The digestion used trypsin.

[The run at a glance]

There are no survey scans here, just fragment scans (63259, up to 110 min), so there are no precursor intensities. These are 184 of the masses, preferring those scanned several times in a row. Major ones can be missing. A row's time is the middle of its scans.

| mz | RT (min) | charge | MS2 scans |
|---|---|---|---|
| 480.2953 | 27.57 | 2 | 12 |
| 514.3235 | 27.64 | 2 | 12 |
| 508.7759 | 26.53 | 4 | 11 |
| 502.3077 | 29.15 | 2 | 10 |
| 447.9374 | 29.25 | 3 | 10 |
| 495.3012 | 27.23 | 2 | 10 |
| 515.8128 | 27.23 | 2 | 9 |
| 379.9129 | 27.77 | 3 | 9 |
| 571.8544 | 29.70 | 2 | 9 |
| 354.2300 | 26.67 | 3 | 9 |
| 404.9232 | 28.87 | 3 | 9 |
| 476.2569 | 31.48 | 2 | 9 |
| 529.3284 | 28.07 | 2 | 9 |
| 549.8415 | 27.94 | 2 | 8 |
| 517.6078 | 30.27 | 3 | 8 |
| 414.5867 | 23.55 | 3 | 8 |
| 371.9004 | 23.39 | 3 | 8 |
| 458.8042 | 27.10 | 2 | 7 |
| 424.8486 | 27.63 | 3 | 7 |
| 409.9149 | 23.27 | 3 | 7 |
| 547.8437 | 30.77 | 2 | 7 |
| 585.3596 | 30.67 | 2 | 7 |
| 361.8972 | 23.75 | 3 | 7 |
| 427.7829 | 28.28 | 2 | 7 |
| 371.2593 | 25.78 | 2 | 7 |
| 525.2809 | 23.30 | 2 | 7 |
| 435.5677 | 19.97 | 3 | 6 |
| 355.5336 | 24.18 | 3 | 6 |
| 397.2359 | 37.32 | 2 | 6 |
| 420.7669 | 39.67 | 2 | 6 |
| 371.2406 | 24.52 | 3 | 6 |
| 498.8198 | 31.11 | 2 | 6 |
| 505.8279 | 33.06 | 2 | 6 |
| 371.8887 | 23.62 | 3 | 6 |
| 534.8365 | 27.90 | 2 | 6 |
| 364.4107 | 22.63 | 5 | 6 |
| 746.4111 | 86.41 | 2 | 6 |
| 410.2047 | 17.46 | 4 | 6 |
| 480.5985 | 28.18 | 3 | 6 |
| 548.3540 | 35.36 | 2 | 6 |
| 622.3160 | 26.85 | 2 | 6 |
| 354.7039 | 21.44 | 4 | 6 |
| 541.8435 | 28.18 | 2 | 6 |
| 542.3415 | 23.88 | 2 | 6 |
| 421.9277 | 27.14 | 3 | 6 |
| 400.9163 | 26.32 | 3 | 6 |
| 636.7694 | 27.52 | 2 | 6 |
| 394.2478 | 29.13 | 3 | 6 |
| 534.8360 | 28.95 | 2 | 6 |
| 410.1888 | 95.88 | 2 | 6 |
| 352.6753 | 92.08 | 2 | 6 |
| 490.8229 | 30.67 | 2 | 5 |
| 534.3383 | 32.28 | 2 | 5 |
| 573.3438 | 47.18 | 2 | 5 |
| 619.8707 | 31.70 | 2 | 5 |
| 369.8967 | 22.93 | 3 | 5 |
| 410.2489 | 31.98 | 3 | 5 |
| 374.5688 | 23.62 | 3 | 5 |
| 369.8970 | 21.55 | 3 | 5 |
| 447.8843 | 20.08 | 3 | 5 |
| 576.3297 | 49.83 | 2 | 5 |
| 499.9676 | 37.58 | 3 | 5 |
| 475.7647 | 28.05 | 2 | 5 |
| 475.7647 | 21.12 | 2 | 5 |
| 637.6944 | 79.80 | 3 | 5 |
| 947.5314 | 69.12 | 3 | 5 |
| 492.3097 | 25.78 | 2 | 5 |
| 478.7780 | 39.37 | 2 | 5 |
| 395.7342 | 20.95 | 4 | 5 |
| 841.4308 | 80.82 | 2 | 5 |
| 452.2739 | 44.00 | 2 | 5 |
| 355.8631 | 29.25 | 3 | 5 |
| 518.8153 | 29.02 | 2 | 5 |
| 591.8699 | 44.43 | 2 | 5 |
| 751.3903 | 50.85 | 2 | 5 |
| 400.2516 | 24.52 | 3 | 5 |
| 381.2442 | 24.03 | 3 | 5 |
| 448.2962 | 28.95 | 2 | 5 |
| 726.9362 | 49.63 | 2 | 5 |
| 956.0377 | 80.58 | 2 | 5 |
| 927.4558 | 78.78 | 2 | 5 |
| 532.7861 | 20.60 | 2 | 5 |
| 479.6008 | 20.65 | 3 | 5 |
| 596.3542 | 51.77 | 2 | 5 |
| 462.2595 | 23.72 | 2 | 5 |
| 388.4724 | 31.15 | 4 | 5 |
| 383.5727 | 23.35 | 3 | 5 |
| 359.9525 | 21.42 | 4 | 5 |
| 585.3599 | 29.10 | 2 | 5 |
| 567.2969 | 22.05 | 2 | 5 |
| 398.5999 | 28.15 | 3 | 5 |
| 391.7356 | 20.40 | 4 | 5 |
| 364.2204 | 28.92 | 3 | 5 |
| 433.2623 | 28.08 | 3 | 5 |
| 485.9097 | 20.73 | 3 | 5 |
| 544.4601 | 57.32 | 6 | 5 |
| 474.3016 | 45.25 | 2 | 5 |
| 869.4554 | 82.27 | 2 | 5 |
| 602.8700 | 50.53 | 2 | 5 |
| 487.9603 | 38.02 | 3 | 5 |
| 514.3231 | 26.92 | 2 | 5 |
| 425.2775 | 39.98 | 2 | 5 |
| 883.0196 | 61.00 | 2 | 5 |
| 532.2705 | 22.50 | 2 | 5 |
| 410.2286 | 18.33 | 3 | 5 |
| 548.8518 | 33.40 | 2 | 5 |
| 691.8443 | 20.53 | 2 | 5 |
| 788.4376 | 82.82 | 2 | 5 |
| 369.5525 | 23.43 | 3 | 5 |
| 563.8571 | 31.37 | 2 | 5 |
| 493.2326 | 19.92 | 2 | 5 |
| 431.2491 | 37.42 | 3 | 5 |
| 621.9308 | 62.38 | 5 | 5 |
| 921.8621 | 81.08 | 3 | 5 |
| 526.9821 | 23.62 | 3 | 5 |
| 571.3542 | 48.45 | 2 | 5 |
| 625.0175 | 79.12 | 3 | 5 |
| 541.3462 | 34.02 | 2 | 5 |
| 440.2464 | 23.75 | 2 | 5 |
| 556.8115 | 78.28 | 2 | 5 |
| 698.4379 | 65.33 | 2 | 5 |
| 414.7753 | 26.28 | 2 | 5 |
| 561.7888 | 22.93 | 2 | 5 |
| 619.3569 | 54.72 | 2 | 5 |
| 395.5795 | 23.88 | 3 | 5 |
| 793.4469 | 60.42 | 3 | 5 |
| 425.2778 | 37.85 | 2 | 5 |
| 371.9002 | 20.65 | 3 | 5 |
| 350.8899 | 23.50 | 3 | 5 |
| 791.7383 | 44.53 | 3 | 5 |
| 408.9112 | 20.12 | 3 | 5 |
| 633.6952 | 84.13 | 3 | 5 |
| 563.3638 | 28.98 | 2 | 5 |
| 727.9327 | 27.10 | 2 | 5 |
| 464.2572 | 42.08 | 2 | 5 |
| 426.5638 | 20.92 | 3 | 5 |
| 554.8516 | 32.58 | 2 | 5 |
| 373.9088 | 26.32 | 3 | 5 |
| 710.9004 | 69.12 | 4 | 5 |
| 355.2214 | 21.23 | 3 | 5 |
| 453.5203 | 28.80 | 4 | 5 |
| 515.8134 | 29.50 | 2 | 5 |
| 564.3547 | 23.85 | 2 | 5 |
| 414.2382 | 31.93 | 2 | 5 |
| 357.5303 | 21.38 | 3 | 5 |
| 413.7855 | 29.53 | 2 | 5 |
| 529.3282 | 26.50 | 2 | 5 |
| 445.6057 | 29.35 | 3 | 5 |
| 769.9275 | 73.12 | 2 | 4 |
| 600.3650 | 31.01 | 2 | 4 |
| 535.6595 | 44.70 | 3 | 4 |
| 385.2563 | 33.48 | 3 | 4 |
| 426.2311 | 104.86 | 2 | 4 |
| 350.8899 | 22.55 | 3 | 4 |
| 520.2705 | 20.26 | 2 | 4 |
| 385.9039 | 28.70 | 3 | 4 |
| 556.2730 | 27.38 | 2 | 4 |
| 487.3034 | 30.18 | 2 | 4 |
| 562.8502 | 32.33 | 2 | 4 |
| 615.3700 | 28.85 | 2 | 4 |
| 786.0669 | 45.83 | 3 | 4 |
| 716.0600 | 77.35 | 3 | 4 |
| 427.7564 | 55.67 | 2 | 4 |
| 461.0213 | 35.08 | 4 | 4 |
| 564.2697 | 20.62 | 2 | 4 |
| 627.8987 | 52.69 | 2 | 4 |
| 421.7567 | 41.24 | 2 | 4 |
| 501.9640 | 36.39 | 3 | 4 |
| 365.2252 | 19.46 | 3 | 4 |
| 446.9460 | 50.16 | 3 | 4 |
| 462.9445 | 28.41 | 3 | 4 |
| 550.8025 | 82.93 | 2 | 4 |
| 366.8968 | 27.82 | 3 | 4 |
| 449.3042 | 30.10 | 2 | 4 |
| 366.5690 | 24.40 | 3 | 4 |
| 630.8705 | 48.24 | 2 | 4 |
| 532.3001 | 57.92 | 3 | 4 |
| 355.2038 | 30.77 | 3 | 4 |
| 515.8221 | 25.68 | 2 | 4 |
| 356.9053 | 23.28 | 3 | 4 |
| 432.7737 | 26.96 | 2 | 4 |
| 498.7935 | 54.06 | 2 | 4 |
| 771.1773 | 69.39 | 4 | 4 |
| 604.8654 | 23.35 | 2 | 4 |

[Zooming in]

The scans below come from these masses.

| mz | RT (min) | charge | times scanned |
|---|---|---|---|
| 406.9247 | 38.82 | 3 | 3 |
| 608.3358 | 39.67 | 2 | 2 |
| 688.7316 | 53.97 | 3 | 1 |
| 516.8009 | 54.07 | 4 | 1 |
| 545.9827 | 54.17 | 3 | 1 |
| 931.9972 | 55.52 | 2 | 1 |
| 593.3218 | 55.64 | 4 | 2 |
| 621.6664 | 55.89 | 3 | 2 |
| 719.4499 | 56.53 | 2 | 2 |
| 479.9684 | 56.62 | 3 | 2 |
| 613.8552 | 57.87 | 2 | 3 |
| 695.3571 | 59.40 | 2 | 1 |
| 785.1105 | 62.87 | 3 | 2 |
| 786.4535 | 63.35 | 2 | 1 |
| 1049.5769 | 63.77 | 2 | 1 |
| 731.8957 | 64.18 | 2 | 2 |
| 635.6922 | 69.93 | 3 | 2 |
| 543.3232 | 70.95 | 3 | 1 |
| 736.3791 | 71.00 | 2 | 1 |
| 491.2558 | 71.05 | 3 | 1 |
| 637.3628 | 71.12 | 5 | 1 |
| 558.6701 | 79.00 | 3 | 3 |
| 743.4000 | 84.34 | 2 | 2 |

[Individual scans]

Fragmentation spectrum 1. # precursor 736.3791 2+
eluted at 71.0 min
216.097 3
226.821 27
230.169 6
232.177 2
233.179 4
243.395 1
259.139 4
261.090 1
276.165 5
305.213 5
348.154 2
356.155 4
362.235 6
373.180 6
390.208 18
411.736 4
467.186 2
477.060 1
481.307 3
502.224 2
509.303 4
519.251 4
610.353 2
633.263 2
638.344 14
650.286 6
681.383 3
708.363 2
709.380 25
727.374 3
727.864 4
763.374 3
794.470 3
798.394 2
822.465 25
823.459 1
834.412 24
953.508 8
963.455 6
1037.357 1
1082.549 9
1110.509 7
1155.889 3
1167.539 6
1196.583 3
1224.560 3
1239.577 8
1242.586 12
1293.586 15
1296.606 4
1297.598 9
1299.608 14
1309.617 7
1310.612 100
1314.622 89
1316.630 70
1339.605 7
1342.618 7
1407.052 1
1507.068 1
Suggested sequence: [+304.2071]-GFEALMENTR (confidence 99%)
Peak labels:
y2-NH3: 259.139
y2: 276.165
cleaved tag: 305.213
int(FEA): 348.154
b1: 362.235
y3-NH3: 373.180
y3: 390.208
a2: 481.307
y4-NH3: 502.224
b2: 509.303
y4: 519.251
a3: 610.353
y5-NH3: 633.263
b3: 638.344
y5: 650.286
a4: 681.383
b4: 709.380
precursor-H2O 2+: 727.374
precursor-NH3 2+: 727.864
y6: 763.374
a5: 794.470
b5: 822.465
y7: 834.412
b6: 953.508
y8: 963.455
b7: 1082.549
b8: 1196.583

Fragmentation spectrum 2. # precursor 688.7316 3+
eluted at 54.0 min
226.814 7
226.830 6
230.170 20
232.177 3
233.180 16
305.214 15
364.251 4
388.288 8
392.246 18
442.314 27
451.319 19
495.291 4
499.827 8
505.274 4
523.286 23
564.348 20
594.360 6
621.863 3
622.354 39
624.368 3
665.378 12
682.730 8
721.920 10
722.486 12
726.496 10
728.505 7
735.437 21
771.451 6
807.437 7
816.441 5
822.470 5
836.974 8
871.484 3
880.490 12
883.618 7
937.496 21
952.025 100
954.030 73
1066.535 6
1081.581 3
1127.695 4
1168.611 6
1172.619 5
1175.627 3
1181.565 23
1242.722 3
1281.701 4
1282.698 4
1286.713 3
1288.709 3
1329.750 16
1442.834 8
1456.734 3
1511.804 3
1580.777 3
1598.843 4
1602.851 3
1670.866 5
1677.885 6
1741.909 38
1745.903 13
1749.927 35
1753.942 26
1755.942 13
Suggested sequence: [+304.2071]-SMVISDEDK[+304.2071]K[+304.2071] (confidence 99%)
Peak labels:
cleaved tag: 305.214
a1: 364.251
b1: 392.246
y2 2+: 442.314
y1: 451.319
a2: 495.291
y3 2+: 499.827
b2-H2O: 505.274
b2: 523.286
y4 2+: 564.348
a3: 594.360
y5 2+: 621.863
b3: 622.354
y6 2+: 665.378
precursor-H2O 3+: 682.730
y7 2+: 721.920
b4: 735.437
y8 2+: 771.451
b9 2+: 807.437
b5: 822.470
y9 2+: 836.974
y2: 883.618
b6: 937.496
b7: 1066.535
y4: 1127.695
b8: 1181.565
y5: 1242.722
y6: 1329.750
y7: 1442.834

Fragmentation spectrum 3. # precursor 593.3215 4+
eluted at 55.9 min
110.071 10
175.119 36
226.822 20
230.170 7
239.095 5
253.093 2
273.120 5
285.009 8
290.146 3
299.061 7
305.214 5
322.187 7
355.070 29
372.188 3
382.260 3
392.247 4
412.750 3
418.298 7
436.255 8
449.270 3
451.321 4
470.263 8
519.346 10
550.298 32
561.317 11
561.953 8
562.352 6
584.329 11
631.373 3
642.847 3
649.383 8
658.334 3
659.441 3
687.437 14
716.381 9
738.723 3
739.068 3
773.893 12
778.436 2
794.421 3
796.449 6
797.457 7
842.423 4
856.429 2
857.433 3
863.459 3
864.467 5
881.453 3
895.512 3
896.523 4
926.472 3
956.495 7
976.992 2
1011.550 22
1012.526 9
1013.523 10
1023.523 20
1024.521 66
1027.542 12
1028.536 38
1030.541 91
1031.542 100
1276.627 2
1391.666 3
Suggested sequence: [+304.2071]-ITPAHDFNDYEVGK[+304.2071]R (confidence 99%)
Peak labels:
imm(H): 110.071
y1: 175.119
cleaved tag: 305.214
y4 2+: 382.260
b5 2+: 412.750
b1: 418.298
b6 2+: 470.263
b2: 519.346
y11 3+: 561.953
y8 2+: 642.847
b9 2+: 658.334
a4: 659.441
b4: 687.437
y9 2+: 716.381
y10 2+: 773.893
y11 2+: 842.423
y13 2+: 926.472
y14 2+: 976.992

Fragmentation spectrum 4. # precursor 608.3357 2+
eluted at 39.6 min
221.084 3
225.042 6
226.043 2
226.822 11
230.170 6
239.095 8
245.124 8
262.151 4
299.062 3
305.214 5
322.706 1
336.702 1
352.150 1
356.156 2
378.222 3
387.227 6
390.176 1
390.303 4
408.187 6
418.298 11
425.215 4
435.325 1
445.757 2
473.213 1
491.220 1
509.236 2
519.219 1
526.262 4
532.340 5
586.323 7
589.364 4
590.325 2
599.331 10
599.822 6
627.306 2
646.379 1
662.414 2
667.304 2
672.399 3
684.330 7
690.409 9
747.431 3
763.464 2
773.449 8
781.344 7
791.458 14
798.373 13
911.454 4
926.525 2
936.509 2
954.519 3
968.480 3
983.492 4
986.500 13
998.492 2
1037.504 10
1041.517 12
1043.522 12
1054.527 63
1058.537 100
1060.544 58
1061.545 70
Suggested sequence: [+304.2071]-LNGTTYSR (confidence 99%)
Peak labels:
y2-NH3: 245.124
y2: 262.151
cleaved tag: 305.214
int(TYS): 352.150
a1: 390.303
y3-NH3: 408.187
b1: 418.298
y3: 425.215
y4-NH3: 509.236
y4: 526.262
b2: 532.340
b3: 589.364
precursor-H2O 2+: 599.331
precursor-NH3 2+: 599.822
y5: 627.306
a4: 662.414
y6-NH3: 667.304
b4-H2O: 672.399
y6: 684.330
b4: 690.409
a5: 763.464
b5-H2O: 773.449
y7-NH3: 781.344
b5: 791.458
y7: 798.373
a6: 926.525
b6-H2O: 936.509
b6: 954.519

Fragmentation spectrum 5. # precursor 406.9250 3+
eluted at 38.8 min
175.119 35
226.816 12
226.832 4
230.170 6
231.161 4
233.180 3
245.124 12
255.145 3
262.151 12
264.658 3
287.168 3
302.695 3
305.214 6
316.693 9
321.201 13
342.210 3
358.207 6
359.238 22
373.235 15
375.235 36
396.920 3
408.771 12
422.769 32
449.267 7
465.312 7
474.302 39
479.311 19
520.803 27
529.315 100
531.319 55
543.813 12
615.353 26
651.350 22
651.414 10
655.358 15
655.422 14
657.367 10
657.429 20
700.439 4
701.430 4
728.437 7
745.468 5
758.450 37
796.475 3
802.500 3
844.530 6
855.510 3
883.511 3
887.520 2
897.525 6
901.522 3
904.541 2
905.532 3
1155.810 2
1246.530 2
Suggested sequence: [+304.2071]-RGNIVLSR (confidence 99%)
Peak labels:
y1: 175.119
b1 2+: 231.161
y2-NH3: 245.124
y2: 262.151
cleaved tag: 305.214
b3 2+: 316.693
y6-H2O 2+: 342.210
y3-NH3: 358.207
b4 2+: 373.235
y3: 375.235
b5 2+: 422.769
y4: 474.302
b6 2+: 479.311
b3-NH3: 615.353
y6: 701.430
b4-NH3: 728.437
b4: 745.468
y7: 758.450
b5: 844.530

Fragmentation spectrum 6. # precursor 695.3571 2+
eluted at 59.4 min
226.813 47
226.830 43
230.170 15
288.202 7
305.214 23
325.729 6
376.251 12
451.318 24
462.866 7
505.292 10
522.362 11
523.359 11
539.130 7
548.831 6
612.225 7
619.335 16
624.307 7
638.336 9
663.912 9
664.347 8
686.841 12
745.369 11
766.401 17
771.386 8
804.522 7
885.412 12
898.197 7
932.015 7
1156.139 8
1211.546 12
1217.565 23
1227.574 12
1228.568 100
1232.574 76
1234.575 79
Suggested sequence: [+304.2071]-AENFFNTSR (confidence 90%)
Peak labels:
cleaved tag: 305.214
b1: 376.251
b2: 505.292
b3: 619.335
y5: 624.307
precursor-NH3 2+: 686.841
b4: 766.401
y7: 885.412

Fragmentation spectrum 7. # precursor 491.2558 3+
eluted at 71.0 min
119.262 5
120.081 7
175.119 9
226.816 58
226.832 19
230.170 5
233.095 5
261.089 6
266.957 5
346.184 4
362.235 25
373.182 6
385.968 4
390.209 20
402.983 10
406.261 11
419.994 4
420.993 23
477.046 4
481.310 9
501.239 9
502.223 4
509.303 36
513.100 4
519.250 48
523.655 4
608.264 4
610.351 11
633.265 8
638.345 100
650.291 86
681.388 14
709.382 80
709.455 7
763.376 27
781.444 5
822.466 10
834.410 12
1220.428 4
Same neutral mass as scan 1, in a different charge state and at about the same time. Shared peaks include scan 1's b3, b4, b5, y3, y4, y5, y6 and y7.
Suggested sequence: [+304.2071]-GFEALMENTR (confidence 99%)
Peak labels:
imm(F): 120.081
y1: 175.119
int(ME-CO): 233.095
int(ME): 261.089
b1: 362.235
y3-NH3: 373.182
y3: 390.209
a2: 481.310
y4-H2O: 501.239
y4-NH3: 502.223
b2: 509.303
y4: 519.250
a3: 610.351
y5-NH3: 633.265
b3: 638.345
y5: 650.291
a4: 681.388
b4: 709.382
y6: 763.376
b5: 822.466
y7: 834.410

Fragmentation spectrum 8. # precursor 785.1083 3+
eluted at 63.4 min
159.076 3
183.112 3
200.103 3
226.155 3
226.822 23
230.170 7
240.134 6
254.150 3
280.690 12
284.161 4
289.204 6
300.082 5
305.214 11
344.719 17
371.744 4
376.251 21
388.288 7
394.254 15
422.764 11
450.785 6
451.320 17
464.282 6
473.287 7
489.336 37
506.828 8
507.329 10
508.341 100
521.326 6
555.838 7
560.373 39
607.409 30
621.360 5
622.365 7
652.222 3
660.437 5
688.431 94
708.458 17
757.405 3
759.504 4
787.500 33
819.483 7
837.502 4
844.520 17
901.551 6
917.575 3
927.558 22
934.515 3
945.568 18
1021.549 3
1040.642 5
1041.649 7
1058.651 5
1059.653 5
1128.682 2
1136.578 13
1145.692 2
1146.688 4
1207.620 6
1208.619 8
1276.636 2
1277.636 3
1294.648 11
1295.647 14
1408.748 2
Suggested sequence: [+304.2071]-AIAQMK[+304.2071]TN[+0.9840]GTM[+15.9949]EK[+304.2071] via the M+1 peak (confidence 90%)
Peak labels:
cleaved tag: 305.214
b1: 376.251
y1: 451.320
b2: 489.336
b3: 560.373
a4: 660.437
b4: 688.431

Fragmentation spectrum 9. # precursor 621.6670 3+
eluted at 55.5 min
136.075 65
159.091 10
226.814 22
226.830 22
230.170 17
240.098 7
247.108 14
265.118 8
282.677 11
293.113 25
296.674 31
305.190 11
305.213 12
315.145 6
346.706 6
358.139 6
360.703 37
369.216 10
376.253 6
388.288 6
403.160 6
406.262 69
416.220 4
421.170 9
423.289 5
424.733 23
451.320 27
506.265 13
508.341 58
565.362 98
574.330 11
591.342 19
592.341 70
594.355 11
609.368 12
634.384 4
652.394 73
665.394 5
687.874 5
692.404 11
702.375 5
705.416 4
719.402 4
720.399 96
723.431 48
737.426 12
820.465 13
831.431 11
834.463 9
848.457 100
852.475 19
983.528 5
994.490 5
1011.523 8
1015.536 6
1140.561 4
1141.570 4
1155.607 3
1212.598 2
Suggested sequence: [+304.2071]-TWQQYEASGGK[+304.2071] (confidence 99%)
Peak labels:
imm(Y): 136.075
imm(W): 159.091
int(YE-CO): 265.118
int(YE): 293.113
cleaved tag: 305.213
int(WQ): 315.145
int(QYE-H2O): 403.160
b1: 406.262
int(QYE): 421.170
y1: 451.320
y2: 508.341
y3: 565.362
b2-H2O: 574.330
b2: 592.341
y4-H2O: 634.384
y4: 652.394
a3: 692.404
y5-H2O: 705.416
b3: 720.399
y5: 723.431
a4: 820.465
b4-NH3: 831.431
y6-H2O: 834.463
b4: 848.457
y6: 852.475
a5: 983.528
b5-NH3: 994.490
b5: 1011.523
y7: 1015.536
b6: 1140.561
b6 isotope: 1141.570

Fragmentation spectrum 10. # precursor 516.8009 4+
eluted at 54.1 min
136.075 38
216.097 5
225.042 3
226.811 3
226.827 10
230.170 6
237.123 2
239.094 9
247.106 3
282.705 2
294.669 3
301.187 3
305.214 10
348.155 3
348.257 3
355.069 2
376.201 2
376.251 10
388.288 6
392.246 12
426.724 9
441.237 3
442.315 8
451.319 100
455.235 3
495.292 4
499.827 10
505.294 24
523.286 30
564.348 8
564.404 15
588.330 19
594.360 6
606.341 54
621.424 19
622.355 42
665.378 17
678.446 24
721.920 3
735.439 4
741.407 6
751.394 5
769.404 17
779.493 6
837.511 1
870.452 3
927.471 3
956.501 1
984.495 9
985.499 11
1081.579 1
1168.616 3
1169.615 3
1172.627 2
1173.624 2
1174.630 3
The same neutral mass as scan 2, in a different charge state and at about the same time. Shared peaks include that scan's b3, b4, y1, y2 2+, y3 2+, y4 2+, y6 2+ and y7 2+.
Suggested sequence: [+304.2071]-SMVISDEDK[+304.2071]K[+304.2071] (confidence 99%)
Peak labels:
cleaved tag: 305.214
b1: 392.246
y2 2+: 442.315
y1: 451.319
a2: 495.292
y3 2+: 499.827
b2: 523.286
y4 2+: 564.348
a3: 594.360
b3: 622.355
y6 2+: 665.378
y7 2+: 721.920
b4: 735.439
Likely also present: [+304.2071]-AETYTGGLK[+304.2071] (3+, m/z 516.64): b2 505.294, y2 564.404, b3 606.341, y3 621.424, y4 678.446, b4 769.404, y5 779.493, b5 870.452, b6 927.471, b7 984.495

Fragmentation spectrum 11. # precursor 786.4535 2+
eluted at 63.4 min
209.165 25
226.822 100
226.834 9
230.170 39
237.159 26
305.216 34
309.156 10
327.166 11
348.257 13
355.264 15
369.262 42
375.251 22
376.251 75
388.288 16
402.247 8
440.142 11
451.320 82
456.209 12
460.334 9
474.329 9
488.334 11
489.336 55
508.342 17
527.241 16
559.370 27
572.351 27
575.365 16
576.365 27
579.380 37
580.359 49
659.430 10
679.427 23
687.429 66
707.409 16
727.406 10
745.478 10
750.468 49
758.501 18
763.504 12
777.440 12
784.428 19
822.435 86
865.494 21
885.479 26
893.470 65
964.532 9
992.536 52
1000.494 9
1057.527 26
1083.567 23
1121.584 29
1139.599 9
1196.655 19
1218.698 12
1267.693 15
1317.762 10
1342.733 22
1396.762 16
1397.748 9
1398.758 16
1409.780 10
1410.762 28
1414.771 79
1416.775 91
Suggested sequence: [+304.2071]-ALSMDAVQ[+0.9840]K[+304.2071] (confidence 99%)
Peak labels:
cleaved tag: 305.216
a1: 348.257
b1: 376.251
y1: 451.320
b2: 489.336
b3: 576.365
y2: 580.359
y3: 679.427
b4: 707.409
y4: 750.468
precursor-H2O 2+: 777.440
b5: 822.435
y5: 865.494
b6: 893.470
b7: 992.536
y7: 1083.567
b8: 1121.584
y8: 1196.655

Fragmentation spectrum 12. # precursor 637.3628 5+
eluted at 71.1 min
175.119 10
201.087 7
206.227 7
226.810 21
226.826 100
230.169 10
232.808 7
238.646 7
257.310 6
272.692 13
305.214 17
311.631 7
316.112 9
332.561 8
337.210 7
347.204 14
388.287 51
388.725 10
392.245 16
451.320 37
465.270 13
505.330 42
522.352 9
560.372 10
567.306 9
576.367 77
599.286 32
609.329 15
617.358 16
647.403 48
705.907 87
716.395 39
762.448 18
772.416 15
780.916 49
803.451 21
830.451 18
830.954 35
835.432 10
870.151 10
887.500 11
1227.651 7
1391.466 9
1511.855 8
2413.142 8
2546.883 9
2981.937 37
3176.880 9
Suggested sequence: [+304.2071]-SLAAEDSK[+304.2071]LVETLK[+304.2071]ADHDATR (confidence 99%)
Peak labels:
y1: 175.119
int(AE): 201.087
cleaved tag: 305.214
int(AED): 316.112
y3: 347.204
b1: 392.245
b2: 505.330
b3: 576.367
y5: 599.286
y8 2+: 609.329
b4: 647.403
b8 2+: 705.907
y10 2+: 716.395
b9 2+: 762.448
y11 2+: 780.916
y12 2+: 830.451

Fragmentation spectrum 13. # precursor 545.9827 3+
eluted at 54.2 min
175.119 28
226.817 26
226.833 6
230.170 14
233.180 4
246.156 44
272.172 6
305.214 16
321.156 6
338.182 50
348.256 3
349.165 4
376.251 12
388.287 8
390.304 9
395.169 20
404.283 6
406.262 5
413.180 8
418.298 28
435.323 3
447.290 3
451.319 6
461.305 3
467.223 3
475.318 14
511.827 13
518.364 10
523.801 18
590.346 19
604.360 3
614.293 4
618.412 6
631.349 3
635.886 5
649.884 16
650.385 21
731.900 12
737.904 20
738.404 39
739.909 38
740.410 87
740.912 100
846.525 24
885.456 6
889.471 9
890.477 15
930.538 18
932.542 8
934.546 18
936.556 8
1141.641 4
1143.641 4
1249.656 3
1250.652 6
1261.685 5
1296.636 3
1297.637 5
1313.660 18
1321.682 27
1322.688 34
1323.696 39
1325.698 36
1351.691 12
Suggested sequence: [+304.2071]-AVDK[+304.2071]FEYR (confidence 99%)
Peak labels:
y1: 175.119
cleaved tag: 305.214
y2-NH3: 321.156
y2: 338.182
a1: 348.256
b1: 376.251
y3: 467.223
b2: 475.318
b4 2+: 511.827
y5 2+: 523.801
b3: 590.346
y4: 614.293
b6 2+: 649.884
b6 2+ isotope: 650.385

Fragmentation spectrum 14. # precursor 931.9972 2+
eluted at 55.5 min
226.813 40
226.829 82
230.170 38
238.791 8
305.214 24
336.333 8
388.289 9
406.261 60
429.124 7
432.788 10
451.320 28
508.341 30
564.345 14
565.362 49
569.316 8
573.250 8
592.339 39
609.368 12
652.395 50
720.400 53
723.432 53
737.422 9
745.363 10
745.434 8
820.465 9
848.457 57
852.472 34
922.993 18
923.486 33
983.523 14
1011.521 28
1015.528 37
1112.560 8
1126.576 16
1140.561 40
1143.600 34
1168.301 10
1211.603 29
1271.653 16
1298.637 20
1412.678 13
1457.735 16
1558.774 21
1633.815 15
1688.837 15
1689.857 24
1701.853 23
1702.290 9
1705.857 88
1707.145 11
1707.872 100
Same neutral mass as scan 9, in a different charge state and at about the same time. Shared peaks include scan 9's b6, y1, y2, y3, y4, y5, y6 and y7.
Suggested sequence: [+304.2071]-TWQQYEASGGK[+304.2071] (confidence 99%)
Peak labels:
cleaved tag: 305.214
b1: 406.261
y1: 451.320
y2: 508.341
a2: 564.345
y3: 565.362
b2: 592.339
y4: 652.395
b3: 720.400
y5: 723.432
a4: 820.465
b4: 848.457
y6: 852.472
precursor-H2O 2+: 922.993
precursor-NH3 2+: 923.486
a5: 983.523
b5: 1011.521
y7: 1015.528
y8-NH3: 1126.576
b6: 1140.561
y8: 1143.600
b7: 1211.603
y9: 1271.653
b8: 1298.637
b10: 1412.678
y10: 1457.735

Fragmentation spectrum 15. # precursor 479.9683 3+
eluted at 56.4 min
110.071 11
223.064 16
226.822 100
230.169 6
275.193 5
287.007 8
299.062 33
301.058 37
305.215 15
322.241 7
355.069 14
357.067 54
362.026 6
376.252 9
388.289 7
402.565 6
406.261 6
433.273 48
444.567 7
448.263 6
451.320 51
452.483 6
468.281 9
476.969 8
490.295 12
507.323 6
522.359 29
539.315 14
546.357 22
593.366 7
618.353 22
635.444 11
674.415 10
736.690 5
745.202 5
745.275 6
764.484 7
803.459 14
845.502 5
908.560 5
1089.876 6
Suggested sequence: [+304.2071]-QIQELAK[+304.2071] (confidence 99%)
Peak labels:
cleaved tag: 305.215
b1: 433.273
y1: 451.320
y2: 522.359
b2: 546.357
y3: 635.444
b3: 674.415
y4: 764.484
b4: 803.459

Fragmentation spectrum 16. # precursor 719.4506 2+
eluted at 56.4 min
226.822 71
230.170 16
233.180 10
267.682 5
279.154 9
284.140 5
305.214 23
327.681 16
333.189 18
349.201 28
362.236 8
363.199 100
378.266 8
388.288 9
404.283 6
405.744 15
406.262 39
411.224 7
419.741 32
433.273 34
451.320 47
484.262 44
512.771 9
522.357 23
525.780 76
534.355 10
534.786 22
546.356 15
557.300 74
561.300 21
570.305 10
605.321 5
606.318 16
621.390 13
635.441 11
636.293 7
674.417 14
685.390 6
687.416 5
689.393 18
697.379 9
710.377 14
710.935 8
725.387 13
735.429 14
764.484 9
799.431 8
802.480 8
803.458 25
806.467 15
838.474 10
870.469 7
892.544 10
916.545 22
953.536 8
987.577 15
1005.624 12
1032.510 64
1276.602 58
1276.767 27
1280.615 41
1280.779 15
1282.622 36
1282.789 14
Same neutral mass as scan 15, in a different charge state and at about the same time. The peaks in common include scan 15's b1, b2, b3, b4, y1, y2, y3 and y4.
Suggested sequence: [+304.2071]-QIQELAK[+304.2071] (confidence 99%)
Peak labels:
cleaved tag: 305.214
b1: 433.273
y1: 451.320
y2: 522.357
b2: 546.356
y3: 635.441
b3: 674.417
precursor-NH3 2+: 710.935
y4: 764.484
b4: 803.458
y5: 892.544
b5: 916.545
b6: 987.577
y6: 1005.624
Likely also present: [+304.2071]-DHPAIETAFANSM[+15.9949]K[+304.2071] (3+, m/z 719.38): b2 557.300, y3 685.390, b4 725.387, y4 799.431, b5 838.474, y5 870.469

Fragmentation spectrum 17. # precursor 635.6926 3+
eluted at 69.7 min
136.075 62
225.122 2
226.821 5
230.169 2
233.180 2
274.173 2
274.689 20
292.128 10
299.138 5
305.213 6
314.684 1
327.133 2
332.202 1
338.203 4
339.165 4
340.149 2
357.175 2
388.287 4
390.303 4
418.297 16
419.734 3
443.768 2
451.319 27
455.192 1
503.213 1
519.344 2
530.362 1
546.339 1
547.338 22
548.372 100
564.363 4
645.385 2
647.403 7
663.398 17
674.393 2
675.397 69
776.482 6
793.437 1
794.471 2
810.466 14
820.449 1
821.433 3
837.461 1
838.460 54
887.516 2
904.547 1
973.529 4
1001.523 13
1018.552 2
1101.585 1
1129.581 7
Suggested sequence: [+304.2071]-LEQYYQIDPK[+304.2071] (confidence 99%)
Peak labels:
imm(Y): 136.075
y2 2+: 274.689
int(QY): 292.128
int(YY-CO): 299.138
cleaved tag: 305.213
int(YY): 327.133
y3 2+: 332.202
int(QID): 357.175
a1: 390.303
b1: 418.297
y5-H2O 2+: 443.768
y1: 451.319
int(QYY): 455.192
a2: 519.344
y2-H2O: 530.362
b2: 547.338
y2: 548.372
y3-H2O: 645.385
a3: 647.403
y3: 663.398
b3: 675.397
y4: 776.482
a4: 810.466
b4-H2O: 820.449
b4-NH3: 821.433
b4: 838.460
y5-NH3: 887.516
y5: 904.547
a5: 973.529
b5: 1001.523
a6: 1101.585
b6: 1129.581

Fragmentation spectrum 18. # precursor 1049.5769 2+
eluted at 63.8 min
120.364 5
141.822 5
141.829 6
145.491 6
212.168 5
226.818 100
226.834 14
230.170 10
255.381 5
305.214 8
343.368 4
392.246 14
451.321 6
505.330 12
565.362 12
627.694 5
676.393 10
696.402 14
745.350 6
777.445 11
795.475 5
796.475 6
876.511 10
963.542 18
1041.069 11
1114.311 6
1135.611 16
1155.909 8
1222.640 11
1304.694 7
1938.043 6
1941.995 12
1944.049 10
Suggested sequence: [+304.2071]-SIGNTVSPQDVMNK[+304.2071] (confidence 99%)
Peak labels:
cleaved tag: 305.214
b1: 392.246
y1: 451.321
b2: 505.330
y2: 565.362
b4: 676.393
y3: 696.402
b5: 777.445
y4: 795.475
b6: 876.511
b7: 963.542
precursor-NH3 2+: 1041.069
y7: 1135.611
y8: 1222.640
y9-NH3: 1304.694

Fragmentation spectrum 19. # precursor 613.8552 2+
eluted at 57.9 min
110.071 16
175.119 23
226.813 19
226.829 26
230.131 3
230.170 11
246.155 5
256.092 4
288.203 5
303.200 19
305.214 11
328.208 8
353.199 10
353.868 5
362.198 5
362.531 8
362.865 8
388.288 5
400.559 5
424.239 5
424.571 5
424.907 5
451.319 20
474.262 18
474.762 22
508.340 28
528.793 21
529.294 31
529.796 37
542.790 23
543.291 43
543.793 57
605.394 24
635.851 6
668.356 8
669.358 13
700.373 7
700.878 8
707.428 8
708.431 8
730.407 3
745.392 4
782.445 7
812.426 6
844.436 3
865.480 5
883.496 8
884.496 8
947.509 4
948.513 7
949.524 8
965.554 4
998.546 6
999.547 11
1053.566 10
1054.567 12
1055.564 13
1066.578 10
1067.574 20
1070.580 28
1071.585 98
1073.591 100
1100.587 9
Suggested sequence: not identified

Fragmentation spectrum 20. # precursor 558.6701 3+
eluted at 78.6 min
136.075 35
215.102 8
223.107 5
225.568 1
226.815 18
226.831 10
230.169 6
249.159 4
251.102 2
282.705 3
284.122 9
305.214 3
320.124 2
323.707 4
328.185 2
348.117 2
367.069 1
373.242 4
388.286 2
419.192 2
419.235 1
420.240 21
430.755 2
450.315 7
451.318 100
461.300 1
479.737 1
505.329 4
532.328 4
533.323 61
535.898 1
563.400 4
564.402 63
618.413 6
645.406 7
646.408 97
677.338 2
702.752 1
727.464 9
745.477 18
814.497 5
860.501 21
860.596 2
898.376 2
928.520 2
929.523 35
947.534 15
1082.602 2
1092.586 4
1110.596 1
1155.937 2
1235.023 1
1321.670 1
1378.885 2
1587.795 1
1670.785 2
Suggested sequence: [+304.2071]-DLIVDSYIK[+304.2071] (confidence 99%)
Peak labels:
imm(Y): 136.075
int(VD): 215.102
int(SY-CO): 223.107
int(SY): 251.102
y2 2+: 282.705
cleaved tag: 305.214
int(IVD): 328.185
b1: 420.240
y1: 451.318
a2: 505.329
b2: 533.323
y2: 564.402
a3: 618.413
b3: 646.408
y3: 727.464
b4: 745.477
y4: 814.497
b5: 860.501
y5: 929.523
b6: 947.534
a7: 1082.602
b7-H2O: 1092.586
b7: 1110.596

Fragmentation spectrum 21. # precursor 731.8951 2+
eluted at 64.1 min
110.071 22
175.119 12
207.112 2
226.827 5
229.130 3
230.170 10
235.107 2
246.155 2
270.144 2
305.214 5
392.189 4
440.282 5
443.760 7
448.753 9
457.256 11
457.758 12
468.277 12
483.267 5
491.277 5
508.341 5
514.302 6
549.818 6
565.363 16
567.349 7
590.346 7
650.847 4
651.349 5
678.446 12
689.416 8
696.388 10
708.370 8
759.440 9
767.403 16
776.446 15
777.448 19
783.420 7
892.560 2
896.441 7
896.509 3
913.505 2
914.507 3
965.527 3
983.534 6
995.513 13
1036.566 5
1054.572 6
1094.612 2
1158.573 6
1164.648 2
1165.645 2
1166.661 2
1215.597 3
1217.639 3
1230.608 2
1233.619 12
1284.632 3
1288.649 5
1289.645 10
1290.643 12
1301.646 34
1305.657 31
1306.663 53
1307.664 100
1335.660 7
Suggested sequence: [+304.2071]-YVESLSAYAR (confidence 99%)
Peak labels:
y1: 175.119
y2-NH3: 229.130
y2: 246.155
cleaved tag: 305.214
y3-NH3: 392.189
a1: 440.282
b1: 468.277
b2: 567.349
b3: 696.388
y7: 767.403
b4: 783.420
y8: 896.441
b5: 896.509
b6-H2O: 965.527
b6: 983.534
y9: 995.513
b7-H2O: 1036.566
b7: 1054.572
b8: 1217.639
Likely also present: [+304.2071]-GEVVSHIASDNVLGGK[+304.2071] (3+, m/z 730.75): b2 491.277, y2 508.341, y3 565.363, b3 590.346, y4 678.446, b4 689.416, b5 776.446, b6 913.505, y9 1164.648

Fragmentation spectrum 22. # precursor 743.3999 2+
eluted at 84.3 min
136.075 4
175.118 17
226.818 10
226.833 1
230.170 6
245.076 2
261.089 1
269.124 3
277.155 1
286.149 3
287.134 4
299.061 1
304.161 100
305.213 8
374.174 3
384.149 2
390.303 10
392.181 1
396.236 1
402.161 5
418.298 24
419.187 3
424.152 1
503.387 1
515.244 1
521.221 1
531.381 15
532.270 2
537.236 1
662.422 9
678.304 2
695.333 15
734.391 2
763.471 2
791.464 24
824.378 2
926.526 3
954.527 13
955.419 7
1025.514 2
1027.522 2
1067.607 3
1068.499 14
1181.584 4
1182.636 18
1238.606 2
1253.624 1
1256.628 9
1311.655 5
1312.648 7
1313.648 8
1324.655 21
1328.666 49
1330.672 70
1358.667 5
Suggested sequence: [+304.2071]-IIMEYLDER (confidence 99%)
Peak labels:
imm(Y): 136.075
y1: 175.118
int(DE): 245.076
int(ME): 261.089
int(YL): 277.155
y2-H2O: 286.149
y2-NH3: 287.134
y2: 304.161
cleaved tag: 305.213
int(IME): 374.174
a1: 390.303
int(YLD): 392.181
y3-NH3: 402.161
b1: 418.298
y3: 419.187
int(MEY): 424.152
a2: 503.387
y4-NH3: 515.244
int(EYLD): 521.221
b2: 531.381
y4: 532.270
int(IMEY): 537.236
b3: 662.422
y5-NH3: 678.304
y5: 695.333
precursor-H2O 2+: 734.391
a4: 763.471
b4: 791.464
y6: 824.378
a5: 926.526
b5: 954.527
y7: 955.419
b6: 1067.607
y8: 1068.499
b7: 1182.636

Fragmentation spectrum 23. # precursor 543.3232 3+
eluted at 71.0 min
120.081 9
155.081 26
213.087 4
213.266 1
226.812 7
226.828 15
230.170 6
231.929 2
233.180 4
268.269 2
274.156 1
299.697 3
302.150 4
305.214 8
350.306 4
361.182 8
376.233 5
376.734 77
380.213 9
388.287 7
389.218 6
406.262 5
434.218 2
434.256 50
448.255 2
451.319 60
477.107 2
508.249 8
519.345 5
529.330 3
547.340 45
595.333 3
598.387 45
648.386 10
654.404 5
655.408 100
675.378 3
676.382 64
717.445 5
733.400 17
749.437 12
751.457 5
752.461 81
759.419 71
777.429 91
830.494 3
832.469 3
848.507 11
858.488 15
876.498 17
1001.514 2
Suggested sequence: [+304.2071]-ELETVPGFK[+304.2071] (confidence 99%)
Peak labels:
imm(F): 120.081
int(PG): 155.081
y2 2+: 299.697
int(PGF): 302.150
cleaved tag: 305.214
y4 2+: 376.734
a1: 406.262
b1: 434.256
y1: 451.319
a2: 519.345
b2-H2O: 529.330
b2: 547.340
y2: 598.387
a3: 648.386
y3: 655.408
b3: 676.382
a4: 749.437
y4: 752.461
b4-H2O: 759.419
b4: 777.429
a5: 848.507
b5-H2O: 858.488
b5: 876.498

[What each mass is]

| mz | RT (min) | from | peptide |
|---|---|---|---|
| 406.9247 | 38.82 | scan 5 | [+304.2071]-RGNIVLSR |
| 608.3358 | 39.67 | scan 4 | [+304.2071]-LNGTTYSR |
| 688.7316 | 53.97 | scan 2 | [+304.2071]-SMVISDEDK[+304.2071]K[+304.2071] |
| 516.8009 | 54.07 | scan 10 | [+304.2071]-SMVISDEDK[+304.2071]K[+304.2071] |
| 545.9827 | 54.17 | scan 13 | [+304.2071]-AVDK[+304.2071]FEYR |
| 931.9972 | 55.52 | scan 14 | [+304.2071]-TWQQYEASGGK[+304.2071] |
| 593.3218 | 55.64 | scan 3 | [+304.2071]-ITPAHDFNDYEVGK[+304.2071]R |
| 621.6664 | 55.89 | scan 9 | [+304.2071]-TWQQYEASGGK[+304.2071] |
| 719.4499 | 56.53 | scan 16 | [+304.2071]-QIQELAK[+304.2071] |
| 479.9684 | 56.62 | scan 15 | [+304.2071]-QIQELAK[+304.2071] |
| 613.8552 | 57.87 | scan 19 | unassigned |
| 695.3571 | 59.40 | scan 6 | [+304.2071]-AENFFNTSR |
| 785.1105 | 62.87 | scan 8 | [+304.2071]-AIAQMK[+304.2071]TN[+0.9840]GTM[+15.9949]EK[+304.2071] via the M+1 peak |
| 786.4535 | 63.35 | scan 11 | [+304.2071]-ALSMDAVQ[+0.9840]K[+304.2071] |
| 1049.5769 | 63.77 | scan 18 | [+304.2071]-SIGNTVSPQDVMNK[+304.2071] |
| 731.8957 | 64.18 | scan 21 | [+304.2071]-YVESLSAYAR |
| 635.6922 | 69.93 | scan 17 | [+304.2071]-LEQYYQIDPK[+304.2071] |
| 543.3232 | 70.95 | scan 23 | [+304.2071]-ELETVPGFK[+304.2071] |
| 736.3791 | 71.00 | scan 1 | [+304.2071]-GFEALMENTR |
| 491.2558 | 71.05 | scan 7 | [+304.2071]-GFEALMENTR |
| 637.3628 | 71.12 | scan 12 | [+304.2071]-SLAAEDSK[+304.2071]LVETLK[+304.2071]ADHDATR |
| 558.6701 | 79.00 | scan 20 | [+304.2071]-DLIVDSYIK[+304.2071] |
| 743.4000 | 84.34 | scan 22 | [+304.2071]-IIMEYLDER |